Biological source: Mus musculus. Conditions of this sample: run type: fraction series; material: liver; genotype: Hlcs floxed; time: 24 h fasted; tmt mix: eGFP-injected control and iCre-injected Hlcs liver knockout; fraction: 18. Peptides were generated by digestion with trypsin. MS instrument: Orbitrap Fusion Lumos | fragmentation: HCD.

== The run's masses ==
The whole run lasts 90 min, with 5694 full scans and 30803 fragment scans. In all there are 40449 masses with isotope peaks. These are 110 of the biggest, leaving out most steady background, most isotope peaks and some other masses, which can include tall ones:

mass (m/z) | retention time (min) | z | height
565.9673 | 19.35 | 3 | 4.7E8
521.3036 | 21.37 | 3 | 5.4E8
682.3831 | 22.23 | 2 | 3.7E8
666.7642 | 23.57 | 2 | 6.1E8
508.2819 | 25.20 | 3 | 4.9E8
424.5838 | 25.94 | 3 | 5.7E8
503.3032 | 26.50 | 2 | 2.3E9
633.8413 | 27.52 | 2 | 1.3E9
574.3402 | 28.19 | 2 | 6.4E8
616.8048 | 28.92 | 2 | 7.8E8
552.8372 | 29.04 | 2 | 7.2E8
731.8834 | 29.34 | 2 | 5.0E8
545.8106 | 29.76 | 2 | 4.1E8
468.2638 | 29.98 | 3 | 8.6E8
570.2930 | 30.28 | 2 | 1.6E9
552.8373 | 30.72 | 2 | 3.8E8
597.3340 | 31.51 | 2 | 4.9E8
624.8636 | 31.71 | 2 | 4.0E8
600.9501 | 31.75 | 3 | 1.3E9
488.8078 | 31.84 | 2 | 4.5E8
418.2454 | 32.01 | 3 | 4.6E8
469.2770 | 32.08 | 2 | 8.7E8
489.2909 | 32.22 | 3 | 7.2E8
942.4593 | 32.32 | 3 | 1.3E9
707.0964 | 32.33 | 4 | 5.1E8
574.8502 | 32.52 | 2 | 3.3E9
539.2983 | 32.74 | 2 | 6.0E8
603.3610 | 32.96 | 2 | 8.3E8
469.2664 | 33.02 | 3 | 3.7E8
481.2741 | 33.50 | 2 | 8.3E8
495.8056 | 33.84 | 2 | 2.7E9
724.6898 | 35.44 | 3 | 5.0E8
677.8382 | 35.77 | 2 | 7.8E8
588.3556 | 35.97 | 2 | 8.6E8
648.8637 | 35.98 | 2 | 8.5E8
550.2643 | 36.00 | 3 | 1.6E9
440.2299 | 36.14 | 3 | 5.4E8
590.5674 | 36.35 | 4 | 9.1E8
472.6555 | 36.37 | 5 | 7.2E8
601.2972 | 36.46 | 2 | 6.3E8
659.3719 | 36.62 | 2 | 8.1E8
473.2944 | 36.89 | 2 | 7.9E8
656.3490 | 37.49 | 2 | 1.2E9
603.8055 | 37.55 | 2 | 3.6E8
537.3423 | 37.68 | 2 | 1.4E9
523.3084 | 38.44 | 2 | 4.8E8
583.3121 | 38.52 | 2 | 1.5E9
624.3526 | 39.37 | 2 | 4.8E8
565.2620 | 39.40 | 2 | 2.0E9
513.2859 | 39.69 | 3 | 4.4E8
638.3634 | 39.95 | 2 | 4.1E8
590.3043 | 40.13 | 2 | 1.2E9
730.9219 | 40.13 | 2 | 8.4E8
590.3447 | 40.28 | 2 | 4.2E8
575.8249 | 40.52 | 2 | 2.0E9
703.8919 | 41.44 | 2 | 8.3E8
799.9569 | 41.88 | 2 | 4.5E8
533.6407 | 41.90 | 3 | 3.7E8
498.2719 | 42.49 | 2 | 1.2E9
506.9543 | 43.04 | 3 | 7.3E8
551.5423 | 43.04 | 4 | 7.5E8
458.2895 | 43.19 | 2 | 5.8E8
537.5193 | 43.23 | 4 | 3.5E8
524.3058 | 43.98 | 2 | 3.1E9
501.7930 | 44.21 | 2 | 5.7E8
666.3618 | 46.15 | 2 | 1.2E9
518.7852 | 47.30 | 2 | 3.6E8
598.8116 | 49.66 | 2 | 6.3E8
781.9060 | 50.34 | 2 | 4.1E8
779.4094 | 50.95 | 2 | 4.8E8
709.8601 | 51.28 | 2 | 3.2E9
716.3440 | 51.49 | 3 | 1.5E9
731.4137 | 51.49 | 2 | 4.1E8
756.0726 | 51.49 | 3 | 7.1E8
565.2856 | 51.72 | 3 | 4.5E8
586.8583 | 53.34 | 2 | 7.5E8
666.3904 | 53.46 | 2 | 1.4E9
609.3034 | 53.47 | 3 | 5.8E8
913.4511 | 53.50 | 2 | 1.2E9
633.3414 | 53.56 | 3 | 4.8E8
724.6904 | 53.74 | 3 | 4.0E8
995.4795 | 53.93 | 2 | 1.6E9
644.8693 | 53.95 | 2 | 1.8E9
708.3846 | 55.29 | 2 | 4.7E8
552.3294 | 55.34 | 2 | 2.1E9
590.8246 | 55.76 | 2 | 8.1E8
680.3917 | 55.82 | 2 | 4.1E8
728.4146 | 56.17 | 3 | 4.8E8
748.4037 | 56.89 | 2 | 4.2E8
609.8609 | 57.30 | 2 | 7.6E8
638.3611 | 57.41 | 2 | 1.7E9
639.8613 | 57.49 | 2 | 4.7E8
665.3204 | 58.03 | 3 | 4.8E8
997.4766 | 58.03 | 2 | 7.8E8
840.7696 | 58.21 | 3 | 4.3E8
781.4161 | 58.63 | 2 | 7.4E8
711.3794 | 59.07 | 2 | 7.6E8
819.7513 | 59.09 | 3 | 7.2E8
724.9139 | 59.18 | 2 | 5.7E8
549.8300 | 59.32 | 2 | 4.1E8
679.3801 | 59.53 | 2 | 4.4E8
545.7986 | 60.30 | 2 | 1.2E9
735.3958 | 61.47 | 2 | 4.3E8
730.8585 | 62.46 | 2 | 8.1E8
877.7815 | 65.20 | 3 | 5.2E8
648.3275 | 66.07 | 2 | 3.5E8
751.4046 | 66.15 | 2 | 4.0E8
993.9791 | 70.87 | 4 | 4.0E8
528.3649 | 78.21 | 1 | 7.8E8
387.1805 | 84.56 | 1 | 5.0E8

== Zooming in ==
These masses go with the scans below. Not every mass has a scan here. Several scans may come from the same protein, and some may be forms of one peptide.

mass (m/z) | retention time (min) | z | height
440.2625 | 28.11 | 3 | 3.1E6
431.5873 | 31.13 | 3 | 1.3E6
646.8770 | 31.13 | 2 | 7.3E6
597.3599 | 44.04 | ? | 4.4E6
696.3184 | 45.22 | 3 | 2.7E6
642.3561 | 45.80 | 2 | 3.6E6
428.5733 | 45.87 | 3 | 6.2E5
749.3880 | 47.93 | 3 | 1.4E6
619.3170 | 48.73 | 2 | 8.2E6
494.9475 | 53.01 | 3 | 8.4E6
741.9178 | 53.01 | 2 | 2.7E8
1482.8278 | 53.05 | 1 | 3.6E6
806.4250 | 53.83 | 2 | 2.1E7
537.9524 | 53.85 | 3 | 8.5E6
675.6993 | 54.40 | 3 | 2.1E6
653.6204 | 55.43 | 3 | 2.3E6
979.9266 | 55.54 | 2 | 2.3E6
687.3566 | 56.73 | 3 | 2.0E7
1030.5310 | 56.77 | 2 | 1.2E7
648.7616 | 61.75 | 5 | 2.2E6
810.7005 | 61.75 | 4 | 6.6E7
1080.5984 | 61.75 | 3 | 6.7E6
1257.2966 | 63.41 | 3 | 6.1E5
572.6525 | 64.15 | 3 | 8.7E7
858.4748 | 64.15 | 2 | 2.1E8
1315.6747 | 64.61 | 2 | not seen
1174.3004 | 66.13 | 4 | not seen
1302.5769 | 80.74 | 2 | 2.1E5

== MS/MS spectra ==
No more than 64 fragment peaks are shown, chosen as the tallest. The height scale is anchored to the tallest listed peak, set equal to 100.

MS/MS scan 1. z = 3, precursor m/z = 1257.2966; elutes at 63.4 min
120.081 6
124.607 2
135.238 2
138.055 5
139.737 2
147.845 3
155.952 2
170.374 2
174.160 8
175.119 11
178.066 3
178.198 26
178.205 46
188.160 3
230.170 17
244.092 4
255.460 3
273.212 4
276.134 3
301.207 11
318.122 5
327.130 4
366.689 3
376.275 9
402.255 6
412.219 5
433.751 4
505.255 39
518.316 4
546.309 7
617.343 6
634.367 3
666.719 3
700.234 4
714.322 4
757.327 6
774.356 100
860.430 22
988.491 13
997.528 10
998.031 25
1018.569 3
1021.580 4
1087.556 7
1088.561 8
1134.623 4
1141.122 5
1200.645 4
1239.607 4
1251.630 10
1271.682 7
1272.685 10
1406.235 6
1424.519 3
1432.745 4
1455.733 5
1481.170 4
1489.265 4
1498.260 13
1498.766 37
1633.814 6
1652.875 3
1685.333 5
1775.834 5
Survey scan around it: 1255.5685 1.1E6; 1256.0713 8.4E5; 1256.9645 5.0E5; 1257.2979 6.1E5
Fragment matches: no assignments
Best hit: no peptide assigned

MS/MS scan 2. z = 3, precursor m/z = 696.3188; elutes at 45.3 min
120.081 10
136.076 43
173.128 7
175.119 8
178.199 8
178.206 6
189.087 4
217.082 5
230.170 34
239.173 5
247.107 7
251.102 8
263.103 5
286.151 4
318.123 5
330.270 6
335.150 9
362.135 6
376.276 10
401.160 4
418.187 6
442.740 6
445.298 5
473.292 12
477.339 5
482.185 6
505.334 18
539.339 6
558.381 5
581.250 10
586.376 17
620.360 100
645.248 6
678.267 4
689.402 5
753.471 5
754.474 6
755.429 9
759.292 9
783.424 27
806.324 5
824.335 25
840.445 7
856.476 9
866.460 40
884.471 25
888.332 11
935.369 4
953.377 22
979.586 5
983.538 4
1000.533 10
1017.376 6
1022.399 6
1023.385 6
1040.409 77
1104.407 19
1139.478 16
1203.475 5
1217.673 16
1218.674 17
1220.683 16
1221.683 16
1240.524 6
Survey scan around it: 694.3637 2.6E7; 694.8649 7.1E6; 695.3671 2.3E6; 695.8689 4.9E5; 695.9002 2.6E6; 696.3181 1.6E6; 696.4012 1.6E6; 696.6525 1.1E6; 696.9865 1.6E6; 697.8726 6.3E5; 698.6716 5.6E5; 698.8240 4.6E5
Fragment matches:
- 120.081: imm F
- 136.076: imm Y
- 175.119: y1
- 189.087: internal-SE-CO
- 217.082: internal-SE
- 230.170: cleaved tag
- 263.103: internal-FD
- 318.123: y2-NH3
- 330.270: a1
- 335.150: y2
- 418.187: y3-CH4SO
- 442.740: b5++
- 477.339: a2
- 482.185: y3
- 505.334: b2
- 581.250: y4-CH4SO
- 620.360: b3
- 645.248: y4
- 755.429: a4
- 759.292: y5
- 783.424: b4
- 824.335: y6-CH4SO
- 856.476: a5
- 866.460: b5-H2O
- 884.471: b5
- 888.332: y6
- 953.377: y7-CH4SO
- 983.538: b6
- 1017.376: y7
- 1040.409: y8-CH4SO
- 1104.407: y8
- 1139.478: y9-CH4SO
- 1203.475: y9
- 1240.524: y10-CH4SO
Best hit: K(+229.16)FDYTVSEENYM(+15.99)C(+57.02)R (99%)
From: Glucosamine 6-phosphate N-acetyltransferase (Gnpnat1, Q9JK38)

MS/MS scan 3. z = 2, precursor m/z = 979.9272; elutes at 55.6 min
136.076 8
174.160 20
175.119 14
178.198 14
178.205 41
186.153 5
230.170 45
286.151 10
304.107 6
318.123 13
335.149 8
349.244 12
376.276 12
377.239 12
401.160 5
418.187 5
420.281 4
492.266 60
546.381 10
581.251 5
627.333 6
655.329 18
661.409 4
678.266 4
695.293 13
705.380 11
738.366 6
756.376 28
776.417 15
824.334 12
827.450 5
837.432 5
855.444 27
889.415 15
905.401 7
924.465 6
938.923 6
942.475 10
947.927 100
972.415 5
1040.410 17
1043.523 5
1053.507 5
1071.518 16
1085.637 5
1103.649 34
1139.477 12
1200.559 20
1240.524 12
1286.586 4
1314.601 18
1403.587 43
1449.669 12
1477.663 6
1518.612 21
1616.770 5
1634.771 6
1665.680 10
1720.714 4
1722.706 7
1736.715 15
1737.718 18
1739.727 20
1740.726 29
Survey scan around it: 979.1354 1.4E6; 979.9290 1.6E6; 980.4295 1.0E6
Compared with scan 2, this peptide measures about 128.09 Da lighter. Shared peaks include that scan's y1 and y2. Moved by the same mass: scan 2's b2 to 377.239 (b1 here), b3 to 492.266 (b2 here), b4 to 655.329 (b3 here), b5 to 756.376 (b4 here), b6 to 855.444 (b5 here).
Fragment matches:
- 136.076: imm Y
- 175.119: y1
- 230.170: cleaved tag
- 318.123: y2-NH3
- 335.149: y2
- 349.244: a1
- 377.239: b1
- 418.187: y3-CH4SO
- 492.266: b2
- 581.251: y4-CH4SO
- 627.333: a3
- 655.329: b3
- 695.293: y5-CH4SO
- 738.366: b4-H2O
- 756.376: b4
- 824.334: y6-CH4SO
- 827.450: a5
- 837.432: b5-H2O
- 855.444: b5
- 924.465: b6-H2O
- 942.475: b6
- 947.927: precursor-CH4SO++
- 1040.410: y8-CH4SO
- 1043.523: a7
- 1053.507: b7-H2O
- 1071.518: b7
- 1139.477: y9-CH4SO
- 1200.559: b8
- 1240.524: y10-CH4SO
- 1314.601: b9
- 1403.587: y11-CH4SO
- 1449.669: a10
- 1477.663: b10
- 1518.612: y12-CH4SO
Best hit: (+229.16)-FDYTVSEENYM(+15.99)C(+57.02)R (99%)
From: Glucosamine 6-phosphate N-acetyltransferase (Gnpnat1, Q9JK38)

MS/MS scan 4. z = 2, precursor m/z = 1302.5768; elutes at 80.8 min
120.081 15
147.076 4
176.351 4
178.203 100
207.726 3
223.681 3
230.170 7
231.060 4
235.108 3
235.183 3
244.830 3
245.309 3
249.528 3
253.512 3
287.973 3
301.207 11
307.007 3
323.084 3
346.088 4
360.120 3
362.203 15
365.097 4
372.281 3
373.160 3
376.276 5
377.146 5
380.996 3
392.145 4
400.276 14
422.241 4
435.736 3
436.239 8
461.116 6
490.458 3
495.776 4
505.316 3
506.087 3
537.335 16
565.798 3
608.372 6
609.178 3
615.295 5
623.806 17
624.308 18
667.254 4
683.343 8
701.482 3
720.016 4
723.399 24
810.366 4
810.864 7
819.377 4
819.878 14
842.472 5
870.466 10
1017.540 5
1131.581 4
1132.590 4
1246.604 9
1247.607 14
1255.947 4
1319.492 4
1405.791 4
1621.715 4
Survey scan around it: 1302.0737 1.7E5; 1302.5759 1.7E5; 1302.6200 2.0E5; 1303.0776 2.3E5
Fragment matches:
- 120.081: imm F
- 147.076: y1
- 230.170: cleaved tag
- 301.207: b1
- 346.088: internal-DDD
- 372.281: a2
- 377.146: internal-FND
- 392.145: internal-DFE
- 400.276: b2
- 461.116: internal-DDDD
- 537.335: b3
- 608.372: b4
- 723.399: b5
- 810.366: b12-H2O++
- 810.864: b12-NH3++
- 819.377: b12++
- 819.878: b12++ M+1
- 842.472: a6
- 870.466: b6
- 1017.540: b7
- 1131.581: b8
- 1132.590: b8 M+1
- 1246.604: b9
- 1247.607: b9 M+1
Best hit: (+229.16)-AVHADFFNDFEDLFDDDDVQ at M+1 (99%)
From: COP9 signalosome complex subunit 9 (Cops9, Q3U898)

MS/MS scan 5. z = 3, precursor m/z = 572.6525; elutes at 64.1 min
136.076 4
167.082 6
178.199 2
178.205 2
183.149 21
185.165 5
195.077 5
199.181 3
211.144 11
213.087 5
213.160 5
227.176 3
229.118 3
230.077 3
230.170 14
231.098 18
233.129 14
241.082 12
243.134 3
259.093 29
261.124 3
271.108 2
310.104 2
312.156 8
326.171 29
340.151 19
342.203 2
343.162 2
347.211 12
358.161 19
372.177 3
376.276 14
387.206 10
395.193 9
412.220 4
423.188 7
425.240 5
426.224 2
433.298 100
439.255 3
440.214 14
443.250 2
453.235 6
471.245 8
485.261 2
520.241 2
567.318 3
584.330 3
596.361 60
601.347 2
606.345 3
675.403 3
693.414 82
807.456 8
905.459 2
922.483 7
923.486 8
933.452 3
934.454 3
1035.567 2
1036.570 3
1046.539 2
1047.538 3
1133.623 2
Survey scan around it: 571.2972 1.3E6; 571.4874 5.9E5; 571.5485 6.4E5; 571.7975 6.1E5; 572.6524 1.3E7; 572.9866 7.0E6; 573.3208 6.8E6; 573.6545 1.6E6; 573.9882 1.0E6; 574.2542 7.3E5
Fragment matches:
- 136.076: imm Y
- 183.149: internal-LP-CO
- 185.165: internal-VL-CO
- 199.181: internal-LL-CO
- 211.144: internal-LP
- 213.160: internal-VL
- 227.176: internal-LL
- 229.118: internal-EV
- 230.077: internal-DN
- 230.170: cleaved tag
- 231.098: a2
- 233.129: internal-PY-CO
- 241.082: b2-H2O
- 259.093: b2
- 261.124: internal-PY
- 326.171: internal-PLD
- 340.151: b3-H2O
- 342.203: internal-EVL
- 343.162: internal-LDN
- 347.211: y4++
- 358.161: b3
- 376.276: y1
- 433.298: y2
- 439.255: internal-LPLD
- 440.214: internal-PLDN
- 443.250: a4
- 453.235: b4-H2O
- 471.245: b4
- 584.330: b5
- 596.361: y3
- 675.403: y4-H2O
- 693.414: y4
- 807.456: y5
- 905.459: y6-NH3
- 922.483: y6
- 923.486: y6 M+1
- 1035.567: y7
Best hit: EEVLLPLDNPYGK(+229.16) (99%)
From: Uricase (Uox, P25688)

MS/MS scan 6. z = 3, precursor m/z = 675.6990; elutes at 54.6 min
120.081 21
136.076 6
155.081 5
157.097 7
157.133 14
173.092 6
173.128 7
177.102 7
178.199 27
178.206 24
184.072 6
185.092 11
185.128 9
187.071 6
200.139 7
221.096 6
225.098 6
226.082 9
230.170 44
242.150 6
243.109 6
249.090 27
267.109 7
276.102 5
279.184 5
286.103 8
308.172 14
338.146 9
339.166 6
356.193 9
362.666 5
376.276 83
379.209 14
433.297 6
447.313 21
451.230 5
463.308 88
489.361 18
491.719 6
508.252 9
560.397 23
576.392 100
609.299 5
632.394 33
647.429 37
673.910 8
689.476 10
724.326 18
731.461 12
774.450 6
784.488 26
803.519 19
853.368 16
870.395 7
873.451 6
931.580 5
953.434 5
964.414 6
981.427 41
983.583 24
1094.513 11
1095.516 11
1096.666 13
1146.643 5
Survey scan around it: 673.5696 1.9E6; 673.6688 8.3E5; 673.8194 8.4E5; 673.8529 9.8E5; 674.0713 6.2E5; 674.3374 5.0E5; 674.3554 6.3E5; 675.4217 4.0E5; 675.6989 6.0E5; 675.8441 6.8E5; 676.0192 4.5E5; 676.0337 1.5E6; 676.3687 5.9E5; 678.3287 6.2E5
Fragment matches:
- 230.170: cleaved tag
- 242.150: internal-QL
- 243.109: internal-QN
- 308.172: b3
- 338.146: internal-HAE
- 356.193: internal-LQN
- 362.666: b7++
- 376.276: y1
- 379.209: b4
- 463.308: y2
- 508.252: b5
- 576.392: y3
- 609.299: b6
- 689.476: y4
- 724.326: b7
- 803.519: y5
- 853.368: b8
- 931.580: y6
- 953.434: a9
- 981.427: b9
- 1094.513: b10
- 1095.516: b10 M+1
Best hit: LGHAETDEQLQNIISK(+229.16) (99%)
From: Proteasome adapter and scaffold protein ECM29 (Ecpas, Q6PDI5)

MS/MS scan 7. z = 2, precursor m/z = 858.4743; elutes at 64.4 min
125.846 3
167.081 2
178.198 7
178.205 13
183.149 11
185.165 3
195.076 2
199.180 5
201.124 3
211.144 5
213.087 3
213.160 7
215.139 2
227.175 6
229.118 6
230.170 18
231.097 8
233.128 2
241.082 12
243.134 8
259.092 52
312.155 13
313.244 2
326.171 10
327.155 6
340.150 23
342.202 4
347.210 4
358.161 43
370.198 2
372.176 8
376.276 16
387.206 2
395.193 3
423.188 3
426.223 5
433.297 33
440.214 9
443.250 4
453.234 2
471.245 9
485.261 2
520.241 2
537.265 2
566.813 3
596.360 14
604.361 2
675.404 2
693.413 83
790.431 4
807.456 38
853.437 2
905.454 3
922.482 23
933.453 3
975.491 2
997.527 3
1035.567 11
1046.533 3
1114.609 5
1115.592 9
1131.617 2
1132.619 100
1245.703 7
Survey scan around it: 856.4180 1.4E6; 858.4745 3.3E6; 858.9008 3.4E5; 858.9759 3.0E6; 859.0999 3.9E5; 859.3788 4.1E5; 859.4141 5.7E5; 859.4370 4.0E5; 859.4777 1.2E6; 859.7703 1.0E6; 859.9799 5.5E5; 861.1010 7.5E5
The same neutral mass as scan 5, at another charge and at about the same time. Shared peaks include that scan's b4, y1, y2, y3, y4, y5, y6 and y7.
Fragment matches:
- 183.149: internal-LP-CO
- 185.165: internal-VL-CO
- 199.180: internal-LL-CO
- 201.124: internal-EV-CO
- 211.144: internal-LP
- 213.160: internal-VL
- 227.175: internal-LL
- 229.118: internal-EV
- 230.170: cleaved tag
- 231.097: a2
- 241.082: b2-H2O
- 259.092: b2
- 326.171: internal-PLD
- 340.150: b3-H2O
- 342.202: internal-EVL
- 358.161: b3
- 376.276: y1
- 433.297: y2
- 440.214: internal-PLDN
- 443.250: a4
- 453.234: b4-H2O
- 471.245: b4
- 537.265: internal-PLDNP
- 566.813: y8++
- 596.360: y3
- 675.404: y4-H2O
- 693.413: y4
- 790.431: y5-NH3
- 807.456: y5
- 905.454: y6-NH3
- 922.482: y6
- 1035.567: y7
- 1114.609: y8-H2O
- 1115.592: y8-NH3
- 1132.619: y8
- 1245.703: y9
Best hit: EEVLLPLDNPYGK(+229.16) (99%)
From: Uricase (Uox, P25688)

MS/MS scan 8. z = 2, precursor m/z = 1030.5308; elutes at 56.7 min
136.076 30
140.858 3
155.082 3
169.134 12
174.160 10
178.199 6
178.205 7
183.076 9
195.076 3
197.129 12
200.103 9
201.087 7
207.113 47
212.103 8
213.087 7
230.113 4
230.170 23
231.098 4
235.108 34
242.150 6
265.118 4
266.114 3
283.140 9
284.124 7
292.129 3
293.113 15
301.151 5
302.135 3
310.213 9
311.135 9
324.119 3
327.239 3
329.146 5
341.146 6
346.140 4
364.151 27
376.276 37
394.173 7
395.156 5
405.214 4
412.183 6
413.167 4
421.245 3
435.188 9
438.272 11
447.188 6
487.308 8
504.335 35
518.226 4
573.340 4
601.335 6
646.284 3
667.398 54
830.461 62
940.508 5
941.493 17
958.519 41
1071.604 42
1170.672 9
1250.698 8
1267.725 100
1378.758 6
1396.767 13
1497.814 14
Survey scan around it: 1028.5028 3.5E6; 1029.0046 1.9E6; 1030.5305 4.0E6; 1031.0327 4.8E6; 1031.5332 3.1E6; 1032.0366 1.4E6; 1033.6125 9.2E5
Fragment matches:
- 136.076: imm Y
- 169.134: internal-PV-CO
- 183.076: internal-EA-H2O
- 197.129: internal-PV
- 200.103: internal-AQ
- 201.087: internal-EA
- 207.113: a2
- 212.103: internal-QT-H2O
- 213.087: internal-TE-H2O
- 230.113: internal-QT
- 230.170: cleaved tag
- 231.098: internal-TE
- 235.108: b2
- 242.150: internal-LQ
- 265.118: internal-YE-CO
- 283.140: internal-AQT-H2O
- 292.129: internal-QY
- 293.113: internal-YE
- 301.151: internal-AQT
- 310.213: internal-PVL
- 311.135: internal-EAQ-H2O
- 329.146: internal-EAQ
- 346.140: b3-H2O
- 364.151: b3
- 376.276: y1
- 405.214: internal-LQY
- 435.188: b4
- 438.272: internal-PVLQ
- 487.308: y2-NH3
- 504.335: y2
- 601.335: internal-PVLQY
- 646.284: b6-H2O
- 667.398: y3
- 830.461: y4
- 941.493: y5-NH3
- 958.519: y5
- 1071.604: y6
- 1170.672: y7
- 1250.698: y8-NH3
- 1267.725: y8
- 1378.758: y9-H2O
- 1396.767: y9
- 1497.814: y10
Best hit: AYEAQTEPVLQYYQK(+229.16) (99%)
From: GTP:AMP phosphotransferase AK3, mitochondrial (Ak3, Q9WTP7)

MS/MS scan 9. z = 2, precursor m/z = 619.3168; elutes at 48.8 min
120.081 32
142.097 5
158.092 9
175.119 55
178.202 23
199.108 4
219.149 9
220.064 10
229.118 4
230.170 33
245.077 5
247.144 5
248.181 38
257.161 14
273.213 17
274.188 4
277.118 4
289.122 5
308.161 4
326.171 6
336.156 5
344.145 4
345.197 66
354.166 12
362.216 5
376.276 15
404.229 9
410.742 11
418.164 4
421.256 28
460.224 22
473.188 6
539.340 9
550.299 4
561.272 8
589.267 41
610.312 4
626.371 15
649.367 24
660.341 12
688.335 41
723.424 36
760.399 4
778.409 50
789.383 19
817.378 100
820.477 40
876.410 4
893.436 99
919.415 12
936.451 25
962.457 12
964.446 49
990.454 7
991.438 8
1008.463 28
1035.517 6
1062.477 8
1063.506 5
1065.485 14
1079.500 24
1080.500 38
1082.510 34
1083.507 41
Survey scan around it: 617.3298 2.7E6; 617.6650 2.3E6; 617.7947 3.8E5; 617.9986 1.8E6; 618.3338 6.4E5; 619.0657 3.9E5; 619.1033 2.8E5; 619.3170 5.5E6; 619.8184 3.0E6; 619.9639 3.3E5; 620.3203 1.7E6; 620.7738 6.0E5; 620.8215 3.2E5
Fragment matches:
- 120.081: imm F
- 158.092: y1-NH3
- 175.119: y1
- 219.149: internal-FV-CO
- 229.118: internal-EV
- 230.170: cleaved tag
- 245.077: internal-DE
- 247.144: internal-FV
- 257.161: y2-NH3
- 274.188: y2
- 277.118: internal-EF
- 344.145: internal-DEV
- 345.197: b1
- 404.229: y3-NH3
- 421.256: y3
- 460.224: b2
- 473.188: internal-DEVE
- 550.299: y4
- 561.272: a3
- 589.267: b3
- 610.312: precursor-H2O++
- 649.367: y5
- 660.341: a4
- 688.335: b4
- 760.399: y6-H2O
- 778.409: y6
- 789.383: a5
- 817.378: b5
- 876.410: y7-NH3
- 893.436: y7
- 936.451: a6
- 964.446: b6
- 1035.517: a7
- 1063.506: b7
Best hit: (+229.16)-N(+0.98)DEVEFVR (99%)
From: Uricase (Uox, P25688)

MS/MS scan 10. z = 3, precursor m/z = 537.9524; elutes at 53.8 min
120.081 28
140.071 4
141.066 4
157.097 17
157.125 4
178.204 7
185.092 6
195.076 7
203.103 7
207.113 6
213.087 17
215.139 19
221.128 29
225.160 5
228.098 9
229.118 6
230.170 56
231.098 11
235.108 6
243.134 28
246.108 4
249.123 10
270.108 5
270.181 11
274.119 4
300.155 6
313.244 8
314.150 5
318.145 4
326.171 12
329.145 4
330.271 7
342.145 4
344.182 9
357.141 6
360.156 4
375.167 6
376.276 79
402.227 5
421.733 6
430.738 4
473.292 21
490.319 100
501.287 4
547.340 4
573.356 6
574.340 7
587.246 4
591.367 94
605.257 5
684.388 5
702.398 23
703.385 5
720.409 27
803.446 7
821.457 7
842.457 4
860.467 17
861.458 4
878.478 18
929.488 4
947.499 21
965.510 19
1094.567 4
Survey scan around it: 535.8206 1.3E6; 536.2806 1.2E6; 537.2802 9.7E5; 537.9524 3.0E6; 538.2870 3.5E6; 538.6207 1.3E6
Fragment matches:
- 120.081: imm F
- 157.097: b2
- 203.103: internal-ET-CO
- 207.113: internal-FS-CO
- 213.087: internal-ET-H2O
- 215.139: internal-LE-CO
- 221.128: internal-TF-CO
- 228.098: internal-SGT-H2O
- 230.170: cleaved tag
- 231.098: internal-ET
- 235.108: internal-FS
- 243.134: internal-LE
- 246.108: internal-SGT
- 249.123: internal-TF
- 270.181: b3
- 326.171: internal-LET-H2O
- 344.182: internal-LET
- 376.276: y1
- 402.227: y5-H2O++
- 430.738: y6-H2O++
- 473.292: y2-NH3
- 490.319: y2
- 573.356: y3-H2O
- 574.340: y3-NH3
- 591.367: y3
- 702.398: y4-H2O
- 703.385: y4-NH3
- 720.409: y4
- 803.446: y5-H2O
- 821.457: y5
- 860.467: y6-H2O
- 861.458: y6-NH3
- 878.478: y6
- 947.499: y7-H2O
- 965.510: y7
- 1094.567: y8-H2O
Best hit: GVLETFSGTETNK(+229.16) (99%)
From: GTP:AMP phosphotransferase AK3, mitochondrial (Ak3, Q9WTP7)

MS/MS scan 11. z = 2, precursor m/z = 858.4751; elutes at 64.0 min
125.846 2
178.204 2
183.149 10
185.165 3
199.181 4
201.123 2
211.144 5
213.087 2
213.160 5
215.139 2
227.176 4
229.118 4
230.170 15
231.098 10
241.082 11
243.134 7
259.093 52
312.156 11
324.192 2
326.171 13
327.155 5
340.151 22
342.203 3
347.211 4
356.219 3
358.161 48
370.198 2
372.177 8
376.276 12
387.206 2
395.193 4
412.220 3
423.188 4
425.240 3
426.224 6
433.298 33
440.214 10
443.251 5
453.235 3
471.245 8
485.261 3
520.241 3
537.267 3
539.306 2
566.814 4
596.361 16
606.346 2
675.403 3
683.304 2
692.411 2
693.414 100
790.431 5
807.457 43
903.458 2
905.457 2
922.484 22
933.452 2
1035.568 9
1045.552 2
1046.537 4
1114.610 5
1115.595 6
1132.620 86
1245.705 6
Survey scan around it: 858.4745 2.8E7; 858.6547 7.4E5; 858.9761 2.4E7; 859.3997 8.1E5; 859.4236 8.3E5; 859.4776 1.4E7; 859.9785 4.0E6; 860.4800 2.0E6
Same neutral mass as scan 5, in a different charge state and at about the same time. Recurring here: that scan's b4, y1, y2, y3, y4, y5, y6 and y7.
Fragment matches:
- 183.149: internal-LP-CO
- 185.165: internal-VL-CO
- 199.181: internal-LL-CO
- 201.123: internal-EV-CO
- 211.144: internal-LP
- 213.160: internal-VL
- 227.176: internal-LL
- 229.118: internal-EV
- 230.170: cleaved tag
- 231.098: a2
- 241.082: b2-H2O
- 259.093: b2
- 324.192: internal-EVL-H2O
- 326.171: internal-PLD
- 340.151: b3-H2O
- 342.203: internal-EVL
- 358.161: b3
- 376.276: y1
- 433.298: y2
- 440.214: internal-PLDN
- 443.251: a4
- 453.235: b4-H2O
- 471.245: b4
- 537.267: internal-PLDNP
- 566.814: y8++
- 596.361: y3
- 675.403: y4-H2O
- 693.414: y4
- 790.431: y5-NH3
- 807.457: y5
- 905.457: y6-NH3
- 922.484: y6
- 1035.568: y7
- 1114.610: y8-H2O
- 1115.595: y8-NH3
- 1132.620: y8
- 1245.705: y9
Best hit: EEVLLPLDNPYGK(+229.16) (99%)
From: Uricase (Uox, P25688)

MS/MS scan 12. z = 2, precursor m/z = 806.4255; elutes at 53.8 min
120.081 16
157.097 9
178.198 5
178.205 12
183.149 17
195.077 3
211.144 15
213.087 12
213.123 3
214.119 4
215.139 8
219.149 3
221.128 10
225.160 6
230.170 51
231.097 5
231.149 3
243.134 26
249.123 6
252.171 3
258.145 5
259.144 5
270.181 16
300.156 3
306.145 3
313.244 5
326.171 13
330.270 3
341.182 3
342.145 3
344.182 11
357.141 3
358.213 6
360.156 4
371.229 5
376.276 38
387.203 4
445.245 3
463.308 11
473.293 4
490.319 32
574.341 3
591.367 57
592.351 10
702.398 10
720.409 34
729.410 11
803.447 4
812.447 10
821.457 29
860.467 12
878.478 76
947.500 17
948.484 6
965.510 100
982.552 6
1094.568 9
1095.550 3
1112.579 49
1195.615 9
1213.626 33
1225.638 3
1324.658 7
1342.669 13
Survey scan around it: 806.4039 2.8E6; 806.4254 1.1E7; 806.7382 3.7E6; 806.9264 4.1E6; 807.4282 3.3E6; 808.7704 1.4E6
The same neutral mass as scan 10, at another charge and at about the same time. Shared peaks include that scan's b3, y1, y2, y3, y4, y5, y6 and y7.
Fragment matches:
- 120.081: imm F
- 157.097: b2
- 213.087: internal-ET-H2O
- 215.139: internal-LE-CO
- 221.128: internal-TF-CO
- 230.170: cleaved tag
- 231.097: internal-ET
- 243.134: internal-LE
- 249.123: internal-TF
- 252.171: b3-H2O
- 270.181: b3
- 326.171: internal-LET-H2O
- 344.182: internal-LET
- 376.276: y1
- 473.293: y2-NH3
- 490.319: y2
- 574.341: y3-NH3
- 591.367: y3
- 702.398: y4-H2O
- 720.409: y4
- 803.447: y5-H2O
- 821.457: y5
- 860.467: y6-H2O
- 878.478: y6
- 947.500: y7-H2O
- 948.484: y7-NH3
- 965.510: y7
- 1094.568: y8-H2O
- 1095.550: y8-NH3
- 1112.579: y8
- 1195.615: y9-H2O
- 1213.626: y9
- 1324.658: y10-H2O
- 1342.669: y10
Best hit: GVLETFSGTETNK(+229.16) (99%)
From: GTP:AMP phosphotransferase AK3, mitochondrial (Ak3, Q9WTP7)

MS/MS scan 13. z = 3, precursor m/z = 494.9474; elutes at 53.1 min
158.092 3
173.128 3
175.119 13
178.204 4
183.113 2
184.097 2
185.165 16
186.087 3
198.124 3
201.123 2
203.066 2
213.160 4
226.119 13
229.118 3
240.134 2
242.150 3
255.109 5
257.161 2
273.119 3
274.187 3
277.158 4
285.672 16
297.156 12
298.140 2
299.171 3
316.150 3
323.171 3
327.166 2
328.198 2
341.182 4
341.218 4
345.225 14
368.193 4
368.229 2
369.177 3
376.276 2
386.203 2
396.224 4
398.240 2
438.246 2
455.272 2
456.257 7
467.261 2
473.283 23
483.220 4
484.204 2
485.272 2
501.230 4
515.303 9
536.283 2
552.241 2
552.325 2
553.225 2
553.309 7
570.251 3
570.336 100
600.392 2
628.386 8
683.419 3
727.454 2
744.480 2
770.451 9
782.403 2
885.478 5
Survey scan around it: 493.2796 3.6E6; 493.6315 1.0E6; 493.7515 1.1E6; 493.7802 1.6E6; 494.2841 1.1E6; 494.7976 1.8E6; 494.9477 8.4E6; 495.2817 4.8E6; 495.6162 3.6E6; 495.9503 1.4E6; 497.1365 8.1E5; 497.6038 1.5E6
Fragment matches:
- 158.092: y1-NH3
- 173.128: internal-SL-CO
- 175.119: y1
- 183.113: internal-SL-H2O
- 185.165: a2
- 186.087: internal-QG
- 198.124: internal-PQ-CO
- 201.123: internal-SL
- 203.066: internal-DS
- 213.160: b2
- 226.119: internal-PQ
- 229.118: internal-LD
- 242.150: internal-IQ
- 255.109: internal-QGS-H2O
- 257.161: y2-NH3
- 273.119: internal-QGS
- 274.187: y2
- 277.158: y5-NH3++
- 285.672: y5++
- 297.156: internal-PQA
- 298.140: internal-SLD-H2O
- 299.171: internal-IQG
- 316.150: internal-SLD
- 328.198: y3-NH3
- 341.218: b3
- 345.225: y3
- 386.203: internal-IQGS
- 396.224: internal-PQAV
- 398.240: b4
- 455.272: y4-H2O
- 456.257: y4-NH3
- 467.261: b5-H2O
- 473.283: y4
- 485.272: b5
- 553.309: y5-NH3
- 570.336: y5
- 683.419: y6
- 770.451: y7
- 782.403: b8-H2O
- 885.478: y8
Best hit: VIQGSLDSLPQAVR (99%)
From: Phosphoenolpyruvate carboxykinase, cytosolic [GTP] (Pck1, Q9Z2V4)

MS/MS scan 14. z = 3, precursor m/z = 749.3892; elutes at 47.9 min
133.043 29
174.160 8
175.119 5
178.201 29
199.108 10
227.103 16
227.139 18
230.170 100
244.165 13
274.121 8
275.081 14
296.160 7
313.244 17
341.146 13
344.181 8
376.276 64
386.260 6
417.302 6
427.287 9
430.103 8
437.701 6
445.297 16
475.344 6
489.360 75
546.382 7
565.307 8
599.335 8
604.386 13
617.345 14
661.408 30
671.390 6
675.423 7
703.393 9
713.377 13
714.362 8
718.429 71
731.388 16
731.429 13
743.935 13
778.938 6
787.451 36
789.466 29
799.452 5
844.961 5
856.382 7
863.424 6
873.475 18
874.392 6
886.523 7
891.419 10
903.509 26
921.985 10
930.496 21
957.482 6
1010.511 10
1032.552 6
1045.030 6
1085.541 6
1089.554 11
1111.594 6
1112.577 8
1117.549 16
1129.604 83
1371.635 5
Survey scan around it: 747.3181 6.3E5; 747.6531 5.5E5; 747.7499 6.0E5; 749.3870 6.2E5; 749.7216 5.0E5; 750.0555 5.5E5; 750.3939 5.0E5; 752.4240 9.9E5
Fragment matches:
- 133.043: imm C(cam)
- 199.108: internal-PE-CO
- 227.103: internal-PE
- 227.139: b2
- 230.170: cleaved tag
- 274.121: internal-LC(+57.02)
- 275.081: internal-C(+57.02)N
- 341.146: internal-PEN
- 376.276: y1
- 417.302: internal-SK(+229.16)-CO
- 427.287: internal-SK(+229.16)-H2O
- 445.297: internal-SK(+229.16)
- 489.360: y2
- 565.307: y9++
- 604.386: y3
- 617.345: internal-GDSK(+229.16)
- 661.408: y4
- 671.390: internal-SK(+229.16)PE
- 718.429: y5
- 743.935: y10++
- 778.938: y11-NH3++
- 787.451: y11++
- 789.466: y6
- 844.961: y12++
- 873.475: y13++
- 903.509: y7
- 921.985: y14-NH3++
- 930.496: y14++
- 1010.511: y15++
- 1032.552: y8
- 1089.554: a8
- 1111.594: y9-H2O
- 1112.577: y9-NH3
- 1117.549: b8
- 1129.604: y9
Best hit: (+42.01)-ALC(+57.02)NGDSK(+229.16)PENAGGDLK(+229.16) (99%)
From: GMP synthase [glutamine-hydrolyzing] (Gmps, Q3THK7)

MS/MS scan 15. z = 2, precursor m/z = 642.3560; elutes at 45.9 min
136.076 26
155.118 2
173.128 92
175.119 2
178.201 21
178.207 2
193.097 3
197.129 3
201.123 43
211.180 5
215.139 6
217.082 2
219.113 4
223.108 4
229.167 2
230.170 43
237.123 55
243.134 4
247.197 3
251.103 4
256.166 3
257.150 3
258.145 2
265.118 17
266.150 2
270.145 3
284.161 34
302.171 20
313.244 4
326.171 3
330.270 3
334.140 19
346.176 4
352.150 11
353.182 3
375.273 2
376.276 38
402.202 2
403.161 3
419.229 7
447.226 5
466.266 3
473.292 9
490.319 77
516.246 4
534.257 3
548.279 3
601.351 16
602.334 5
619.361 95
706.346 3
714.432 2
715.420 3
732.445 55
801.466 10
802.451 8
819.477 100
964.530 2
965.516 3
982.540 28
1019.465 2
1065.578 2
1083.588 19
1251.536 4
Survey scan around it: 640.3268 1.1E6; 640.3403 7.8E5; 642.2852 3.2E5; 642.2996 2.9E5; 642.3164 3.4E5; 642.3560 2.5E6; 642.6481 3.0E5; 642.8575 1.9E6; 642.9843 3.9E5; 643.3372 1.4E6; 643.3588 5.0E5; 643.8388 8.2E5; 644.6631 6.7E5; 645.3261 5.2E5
Fragment matches:
- 136.076: imm Y
- 173.128: a2
- 197.129: internal-IT-H2O
- 201.123: b2
- 215.139: internal-IT
- 223.108: internal-YS-CO
- 230.170: cleaved tag
- 237.123: internal-TY-CO
- 243.134: internal-LE
- 251.103: internal-YS
- 265.118: internal-TY
- 284.161: b3-H2O
- 302.171: b3
- 334.140: internal-TYS-H2O
- 352.150: internal-TYS
- 376.276: y1
- 447.226: b4-H2O
- 473.292: y2-NH3
- 490.319: y2
- 534.257: b5-H2O
- 601.351: y3-H2O
- 602.334: y3-NH3
- 619.361: y3
- 714.432: y4-H2O
- 715.420: y4-NH3
- 732.445: y4
- 801.466: y5-H2O
- 802.451: y5-NH3
- 819.477: y5
- 964.530: y6-H2O
- 965.516: y6-NH3
- 982.540: y6
- 1065.578: y7-H2O
- 1083.588: y7
Best hit: SITYSLENK(+229.16) (99%)
From: Proteasome adapter and scaffold protein ECM29 (Ecpas, Q6PDI5)

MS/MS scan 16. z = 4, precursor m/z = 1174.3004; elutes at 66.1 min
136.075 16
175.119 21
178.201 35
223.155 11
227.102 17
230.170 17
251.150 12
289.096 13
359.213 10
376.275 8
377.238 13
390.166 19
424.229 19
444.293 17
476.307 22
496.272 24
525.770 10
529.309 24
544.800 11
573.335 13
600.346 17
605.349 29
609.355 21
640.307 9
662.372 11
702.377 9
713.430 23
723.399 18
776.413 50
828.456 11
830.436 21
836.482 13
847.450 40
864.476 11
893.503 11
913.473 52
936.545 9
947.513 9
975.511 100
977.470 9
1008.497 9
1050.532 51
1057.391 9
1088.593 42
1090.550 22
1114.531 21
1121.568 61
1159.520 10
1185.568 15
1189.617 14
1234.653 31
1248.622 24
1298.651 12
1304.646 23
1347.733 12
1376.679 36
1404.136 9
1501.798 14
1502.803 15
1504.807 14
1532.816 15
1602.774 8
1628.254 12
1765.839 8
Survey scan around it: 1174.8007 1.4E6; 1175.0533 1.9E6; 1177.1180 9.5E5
Fragment matches:
- 136.075: imm Y
- 175.119: y1
- 223.155: internal-IH-CO
- 227.102: internal-PE
- 230.170: cleaved tag
- 251.150: internal-IH
- 289.096: internal-C(+57.02)Q
- 377.238: b1
- 390.166: internal-PEY
- 444.293: y4
- 476.307: b2
- 573.335: y5
- 605.349: b3
- 640.307: internal-PEYIH
- 662.372: b4
- 702.377: y6
- 776.413: b5
- 830.436: y7
- 847.450: b6
- 913.473: y8-CH4SO
- 947.513: a7
- 975.511: b7
- 977.470: y8
- 1008.497: b15++
- 1050.532: y9-CH4SO
- 1088.593: b8
- 1114.531: y9
- 1121.568: y10-CH4SO
- 1185.568: y10
- 1234.653: y11-CH4SO
- 1248.622: b9
- 1298.651: y11
- 1347.733: y12-CH4SO
- 1376.679: b10
- 1532.816: y14-CH4SO
- 1602.774: b12
- 1765.839: b13
Best hit: (+229.16)-FVEGNAQLC(+57.02)QPEYIHIC(+57.02)DGSEEEYGQLLAHM(+15.99)QEEGVIR (99%)
From: Phosphoenolpyruvate carboxykinase, cytosolic [GTP] (Pck1, Q9Z2V4)

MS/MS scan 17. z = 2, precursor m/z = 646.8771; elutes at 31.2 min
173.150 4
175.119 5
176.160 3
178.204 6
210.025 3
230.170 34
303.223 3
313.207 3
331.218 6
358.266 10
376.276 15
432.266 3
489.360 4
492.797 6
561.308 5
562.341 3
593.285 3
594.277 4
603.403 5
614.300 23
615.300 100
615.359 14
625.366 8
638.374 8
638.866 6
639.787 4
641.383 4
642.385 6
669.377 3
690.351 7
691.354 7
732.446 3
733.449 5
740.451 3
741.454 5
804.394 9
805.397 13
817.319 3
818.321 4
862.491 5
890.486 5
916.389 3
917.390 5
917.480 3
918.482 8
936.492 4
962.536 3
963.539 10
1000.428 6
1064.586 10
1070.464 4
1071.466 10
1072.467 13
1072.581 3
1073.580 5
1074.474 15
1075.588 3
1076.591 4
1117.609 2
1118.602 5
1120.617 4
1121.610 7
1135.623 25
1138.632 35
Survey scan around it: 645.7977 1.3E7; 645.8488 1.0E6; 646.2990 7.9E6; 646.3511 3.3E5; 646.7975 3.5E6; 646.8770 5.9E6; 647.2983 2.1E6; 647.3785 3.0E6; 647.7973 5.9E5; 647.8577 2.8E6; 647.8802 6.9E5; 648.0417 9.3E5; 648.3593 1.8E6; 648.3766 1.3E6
Fragment matches:
- 230.170: cleaved tag
- 303.223: a1
- 331.218: b1
- 358.266: y1-H2O
- 376.276: y1
- 432.266: b2
- 489.360: y2
- 561.308: b3
- 603.403: y3
- 690.351: b4
- 732.446: y4
- 804.394: b5
- 917.480: b6
- 962.536: y6
Best hit: (+229.16)-TTEENIK(+229.16) (90%)
From: Hsc70-interacting protein (St13, Q99L47)

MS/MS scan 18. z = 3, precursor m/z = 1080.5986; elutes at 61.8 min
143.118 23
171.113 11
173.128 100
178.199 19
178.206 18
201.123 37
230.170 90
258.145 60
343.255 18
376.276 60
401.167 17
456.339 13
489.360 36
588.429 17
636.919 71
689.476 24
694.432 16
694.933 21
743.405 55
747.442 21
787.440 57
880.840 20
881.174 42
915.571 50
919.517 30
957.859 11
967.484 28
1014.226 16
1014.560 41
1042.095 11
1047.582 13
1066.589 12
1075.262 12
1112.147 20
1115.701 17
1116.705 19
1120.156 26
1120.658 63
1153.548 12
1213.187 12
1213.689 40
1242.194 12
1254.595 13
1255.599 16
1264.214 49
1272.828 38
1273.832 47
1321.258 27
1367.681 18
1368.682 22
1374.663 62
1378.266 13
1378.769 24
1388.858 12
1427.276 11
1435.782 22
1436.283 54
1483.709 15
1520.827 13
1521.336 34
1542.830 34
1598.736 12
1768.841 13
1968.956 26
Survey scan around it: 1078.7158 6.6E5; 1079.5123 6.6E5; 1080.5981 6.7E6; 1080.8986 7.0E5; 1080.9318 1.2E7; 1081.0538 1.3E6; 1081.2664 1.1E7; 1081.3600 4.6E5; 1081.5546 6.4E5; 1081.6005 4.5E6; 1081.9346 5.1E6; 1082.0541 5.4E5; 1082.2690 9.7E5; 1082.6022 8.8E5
Fragment matches:
- 173.128: a2
- 201.123: b2
- 230.170: cleaved tag
- 258.145: b3
- 376.276: y1
- 401.167: internal-GIDD
- 489.360: y2
- 588.429: y3
- 636.919: y7++
- 689.476: y4
- 694.432: y8++
- 694.933: y8++ M+1
- 915.571: y6
- 1120.156: y15++
- 1120.658: y15++ M+1
- 1213.187: y17++
- 1272.828: y7
- 1273.832: y7 M+1
Best hit: TVGIDDLTGEPLIQREDDK(+229.16)PETVIK(+229.16) (90%)
From: GTP:AMP phosphotransferase AK3, mitochondrial (Ak3, Q9WTP7)

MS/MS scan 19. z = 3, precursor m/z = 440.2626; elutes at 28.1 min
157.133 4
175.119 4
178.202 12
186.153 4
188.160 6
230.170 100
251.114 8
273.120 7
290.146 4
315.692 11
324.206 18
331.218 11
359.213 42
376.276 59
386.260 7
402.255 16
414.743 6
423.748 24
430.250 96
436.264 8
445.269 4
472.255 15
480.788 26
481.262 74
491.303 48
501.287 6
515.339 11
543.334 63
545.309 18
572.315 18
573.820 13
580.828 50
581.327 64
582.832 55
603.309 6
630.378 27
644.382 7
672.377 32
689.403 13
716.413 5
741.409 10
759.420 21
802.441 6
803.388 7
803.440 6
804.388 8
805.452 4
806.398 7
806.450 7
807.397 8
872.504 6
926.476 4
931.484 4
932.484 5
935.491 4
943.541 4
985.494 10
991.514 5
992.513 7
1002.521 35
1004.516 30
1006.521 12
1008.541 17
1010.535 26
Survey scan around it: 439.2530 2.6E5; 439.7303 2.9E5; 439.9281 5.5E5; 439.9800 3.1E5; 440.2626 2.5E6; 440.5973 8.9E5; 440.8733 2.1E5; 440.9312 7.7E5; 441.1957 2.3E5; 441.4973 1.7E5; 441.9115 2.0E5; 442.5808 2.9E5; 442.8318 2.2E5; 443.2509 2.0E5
Fragment matches:
- 230.170: cleaved tag
- 315.692: y3-NH3++
- 324.206: y3++
- 331.218: a1
- 359.213: b1
- 376.276: y1
- 402.255: a2
- 414.743: b5++
- 430.250: b2
- 436.264: y5-H2O++
- 445.269: y5++
- 472.255: b6++
- 480.788: y6++
- 491.303: y2
- 515.339: a3
- 543.334: b3
- 630.378: y3-NH3
- 644.382: a4
- 672.377: b4
- 759.420: y4-NH3
- 872.504: y5-NH3
- 926.476: b6-NH3
- 943.541: y6-NH3
Best hit: (+229.16)-EALERDK(+229.16) (99%)
From: Aromatic-L-amino-acid decarboxylase (Ddc, O88533)

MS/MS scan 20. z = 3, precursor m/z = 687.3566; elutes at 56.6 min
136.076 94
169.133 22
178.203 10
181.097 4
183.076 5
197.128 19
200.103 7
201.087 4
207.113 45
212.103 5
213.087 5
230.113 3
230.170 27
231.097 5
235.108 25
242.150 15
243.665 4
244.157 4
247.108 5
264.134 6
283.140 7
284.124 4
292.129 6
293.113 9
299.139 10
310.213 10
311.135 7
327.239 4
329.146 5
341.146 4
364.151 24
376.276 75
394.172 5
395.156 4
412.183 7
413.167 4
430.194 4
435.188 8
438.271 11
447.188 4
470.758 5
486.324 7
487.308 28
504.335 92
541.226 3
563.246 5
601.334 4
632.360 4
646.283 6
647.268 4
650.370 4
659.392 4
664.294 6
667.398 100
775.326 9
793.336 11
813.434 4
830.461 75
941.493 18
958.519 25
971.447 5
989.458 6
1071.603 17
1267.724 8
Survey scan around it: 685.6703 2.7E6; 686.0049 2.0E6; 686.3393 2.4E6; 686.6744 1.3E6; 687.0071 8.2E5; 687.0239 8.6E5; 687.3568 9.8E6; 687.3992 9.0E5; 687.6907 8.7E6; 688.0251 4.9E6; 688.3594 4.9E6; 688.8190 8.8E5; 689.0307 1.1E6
Same neutral mass as scan 8, in a different charge state and at about the same time. Recurring here: scan 8's b4, y1, y2, y3, y4, y5, y6 and y8.
Fragment matches:
- 136.076: imm Y
- 169.133: internal-PV-CO
- 183.076: internal-EA-H2O
- 197.128: internal-PV
- 200.103: internal-AQ
- 201.087: internal-EA
- 207.113: a2
- 212.103: internal-QT-H2O
- 213.087: internal-TE-H2O
- 230.113: internal-QT
- 230.170: cleaved tag
- 231.097: internal-TE
- 235.108: b2
- 242.150: internal-LQ
- 244.157: y2-NH3++
- 264.134: internal-QY-CO
- 292.129: internal-QY
- 293.113: internal-YE
- 310.213: internal-PVL
- 311.135: internal-EAQ-H2O
- 329.146: internal-EAQ
- 364.151: b3
- 376.276: y1
- 430.194: internal-EAQT
- 435.188: b4
- 438.271: internal-PVLQ
- 486.324: y2-H2O
- 487.308: y2-NH3
- 504.335: y2
- 563.246: b5
- 601.334: internal-PVLQY
- 646.283: b6-H2O
- 647.268: b6-NH3
- 650.370: y3-NH3
- 664.294: b6
- 667.398: y3
- 775.326: b7-H2O
- 793.336: b7
- 813.434: y11++
- 830.461: y4
- 941.493: y5-NH3
- 958.519: y5
- 971.447: b9-H2O
- 989.458: b9
- 1071.603: y6
- 1267.724: y8
Best hit: AYEAQTEPVLQYYQK(+229.16) (99%)
From: GTP:AMP phosphotransferase AK3, mitochondrial (Ak3, Q9WTP7)

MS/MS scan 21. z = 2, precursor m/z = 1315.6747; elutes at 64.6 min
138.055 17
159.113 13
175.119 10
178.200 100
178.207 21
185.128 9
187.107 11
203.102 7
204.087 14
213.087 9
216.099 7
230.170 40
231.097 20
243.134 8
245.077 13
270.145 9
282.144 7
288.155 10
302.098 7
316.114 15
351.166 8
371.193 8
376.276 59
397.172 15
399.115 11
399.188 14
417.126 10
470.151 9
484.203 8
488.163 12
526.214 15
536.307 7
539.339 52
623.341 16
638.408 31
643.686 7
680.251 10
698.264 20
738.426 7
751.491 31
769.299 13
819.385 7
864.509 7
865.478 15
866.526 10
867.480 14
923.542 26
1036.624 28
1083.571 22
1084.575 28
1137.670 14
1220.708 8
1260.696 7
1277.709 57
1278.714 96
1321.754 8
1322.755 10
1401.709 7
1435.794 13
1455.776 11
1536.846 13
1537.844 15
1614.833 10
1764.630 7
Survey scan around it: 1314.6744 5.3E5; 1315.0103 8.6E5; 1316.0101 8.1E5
Fragment matches:
- 159.113: a2
- 187.107: b2
- 230.170: cleaved tag
- 270.145: b3-H2O
- 288.155: b3
- 376.276: y1
- 399.188: b4-H2O
- 539.339: y2
- 638.408: y3
- 751.491: y4
- 866.526: y5
- 923.542: y6
- 1036.624: y7
- 1137.670: y8
- 1220.708: y9-CH4SO
- 1321.754: y10-CH4SO
- 1322.755: y10-CH4SO M+1
- 1435.794: y11-CH4SO
- 1536.846: y12-CH4SO
- 1537.844: y12-CH4SO M+1
Best hit: SVTELNGDTITNTM(+15.99)TLGDIVYK(+229.16) (90%)
From: Fatty acid-binding protein, liver (Fabp1, P12710)

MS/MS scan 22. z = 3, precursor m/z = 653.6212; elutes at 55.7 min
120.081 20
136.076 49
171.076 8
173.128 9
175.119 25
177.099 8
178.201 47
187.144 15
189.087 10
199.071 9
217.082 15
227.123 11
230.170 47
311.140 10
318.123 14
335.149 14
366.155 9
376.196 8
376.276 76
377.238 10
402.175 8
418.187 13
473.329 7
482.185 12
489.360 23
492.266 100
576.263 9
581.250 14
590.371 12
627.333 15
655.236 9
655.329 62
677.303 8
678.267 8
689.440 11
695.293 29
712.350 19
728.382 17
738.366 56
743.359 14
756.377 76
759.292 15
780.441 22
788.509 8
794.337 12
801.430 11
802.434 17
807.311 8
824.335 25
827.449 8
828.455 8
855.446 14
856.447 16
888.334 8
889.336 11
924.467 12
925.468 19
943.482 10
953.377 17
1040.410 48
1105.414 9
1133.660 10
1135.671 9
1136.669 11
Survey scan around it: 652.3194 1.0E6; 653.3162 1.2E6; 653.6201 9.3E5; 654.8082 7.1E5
The same neutral mass as scan 3, in a different charge state and at about the same time. The peaks in common include scan 3's b1, b2, b3, b4, b5, y1 and y2.
Fragment matches:
- 120.081: imm F
- 136.076: imm Y
- 175.119: y1
- 230.170: cleaved tag
- 318.123: y2-NH3
- 335.149: y2
- 377.238: b1
- 418.187: y3-CH4SO
- 482.185: y3
- 492.266: b2
- 581.250: y4-CH4SO
- 627.333: a3
- 655.329: b3
- 695.293: y5-CH4SO
- 728.382: a4
- 738.366: b4-H2O
- 756.377: b4
- 759.292: y5
- 824.335: y6-CH4SO
- 827.449: a5
- 855.446: b5
- 888.334: y6
- 924.467: b6-H2O
- 953.377: y7-CH4SO
- 1040.410: y8-CH4SO
Best hit: (+229.16)-FDYTVSEENYM(+15.99)C(+57.02)R (99%)
From: Glucosamine 6-phosphate N-acetyltransferase (Gnpnat1, Q9JK38)

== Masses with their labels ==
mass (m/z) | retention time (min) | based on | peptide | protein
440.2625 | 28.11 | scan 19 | (+229.16)-EALERDK(+229.16) | Ddc
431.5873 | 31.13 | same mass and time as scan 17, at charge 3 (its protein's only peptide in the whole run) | (+229.16)-TTEENIK(+229.16) | St13 (rests on one peptide)
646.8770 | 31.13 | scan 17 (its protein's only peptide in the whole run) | (+229.16)-TTEENIK(+229.16) | St13 (rests on one peptide)
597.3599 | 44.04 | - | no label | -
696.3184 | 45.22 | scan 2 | K(+229.16)FDYTVSEENYM(+15.99)C(+57.02)R | Gnpnat1
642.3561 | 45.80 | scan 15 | SITYSLENK(+229.16) | Ecpas
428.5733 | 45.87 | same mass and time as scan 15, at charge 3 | SITYSLENK(+229.16) | Ecpas
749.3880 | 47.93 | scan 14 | (+42.01)-ALC(+57.02)NGDSK(+229.16)PENAGGDLK(+229.16) | Gmps
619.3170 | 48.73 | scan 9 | (+229.16)-N(+0.98)DEVEFVR | Uox
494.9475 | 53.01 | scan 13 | VIQGSLDSLPQAVR | Pck1
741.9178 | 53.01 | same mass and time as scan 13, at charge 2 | VIQGSLDSLPQAVR | Pck1
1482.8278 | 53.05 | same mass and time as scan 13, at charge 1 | VIQGSLDSLPQAVR | Pck1
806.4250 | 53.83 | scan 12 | GVLETFSGTETNK(+229.16) | Ak3
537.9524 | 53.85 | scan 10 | GVLETFSGTETNK(+229.16) | Ak3
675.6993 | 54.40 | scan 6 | LGHAETDEQLQNIISK(+229.16) | Ecpas
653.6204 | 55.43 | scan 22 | (+229.16)-FDYTVSEENYM(+15.99)C(+57.02)R | Gnpnat1
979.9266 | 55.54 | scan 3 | (+229.16)-FDYTVSEENYM(+15.99)C(+57.02)R | Gnpnat1
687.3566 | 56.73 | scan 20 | AYEAQTEPVLQYYQK(+229.16) | Ak3
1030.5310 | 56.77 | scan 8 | AYEAQTEPVLQYYQK(+229.16) | Ak3
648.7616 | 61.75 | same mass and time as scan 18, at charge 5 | TVGIDDLTGEPLIQREDDK(+229.16)PETVIK(+229.16) | Ak3
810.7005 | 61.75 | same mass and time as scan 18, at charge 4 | TVGIDDLTGEPLIQREDDK(+229.16)PETVIK(+229.16) | Ak3
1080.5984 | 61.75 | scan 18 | TVGIDDLTGEPLIQREDDK(+229.16)PETVIK(+229.16) | Ak3
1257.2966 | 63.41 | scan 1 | no label | -
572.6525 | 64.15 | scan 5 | EEVLLPLDNPYGK(+229.16) | Uox
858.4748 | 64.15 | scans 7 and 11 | EEVLLPLDNPYGK(+229.16) | Uox
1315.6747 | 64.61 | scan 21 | SVTELNGDTITNTM(+15.99)TLGDIVYK(+229.16) | Fabp1
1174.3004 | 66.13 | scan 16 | (+229.16)-FVEGNAQLC(+57.02)QPEYIHIC(+57.02)DGSEEEYGQLLAHM(+15.99)QEEGVIR | Pck1
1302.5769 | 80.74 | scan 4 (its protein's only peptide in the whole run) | (+229.16)-AVHADFFNDFEDLFDDDDVQ at M+1 | Cops9 (rests on one peptide)

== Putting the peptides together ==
- Scans 2, 3 and 22: 2 peptides of Glucosamine 6-phosphate N-acetyltransferase (Gnpnat1, Q9JK38). These scans cover residues 167-180 of its 184 residues.
- Scans 5, 7, 9 and 11: 2 peptides of Uricase (Uox, P25688). These scans cover residues 11-18 and 278-290 of its 303 residues.
- Scans 6 and 15: 2 peptides of Proteasome adapter and scaffold protein ECM29 (Ecpas, Q6PDI5). These scans cover residues 17-32 and 1765-1773 of its 1840 residues.
- Scans 8, 10, 12, 18 and 20: 3 peptides of GTP:AMP phosphotransferase AK3, mitochondrial (Ak3, Q9WTP7). These scans cover residues 147-171, 175-189 and 191-203 of its 227 residues.
- Scans 13 and 16: 2 peptides of Phosphoenolpyruvate carboxykinase, cytosolic [GTP] (Pck1, Q9Z2V4). These scans cover residues 15-28 and 30-67 of its 622 residues.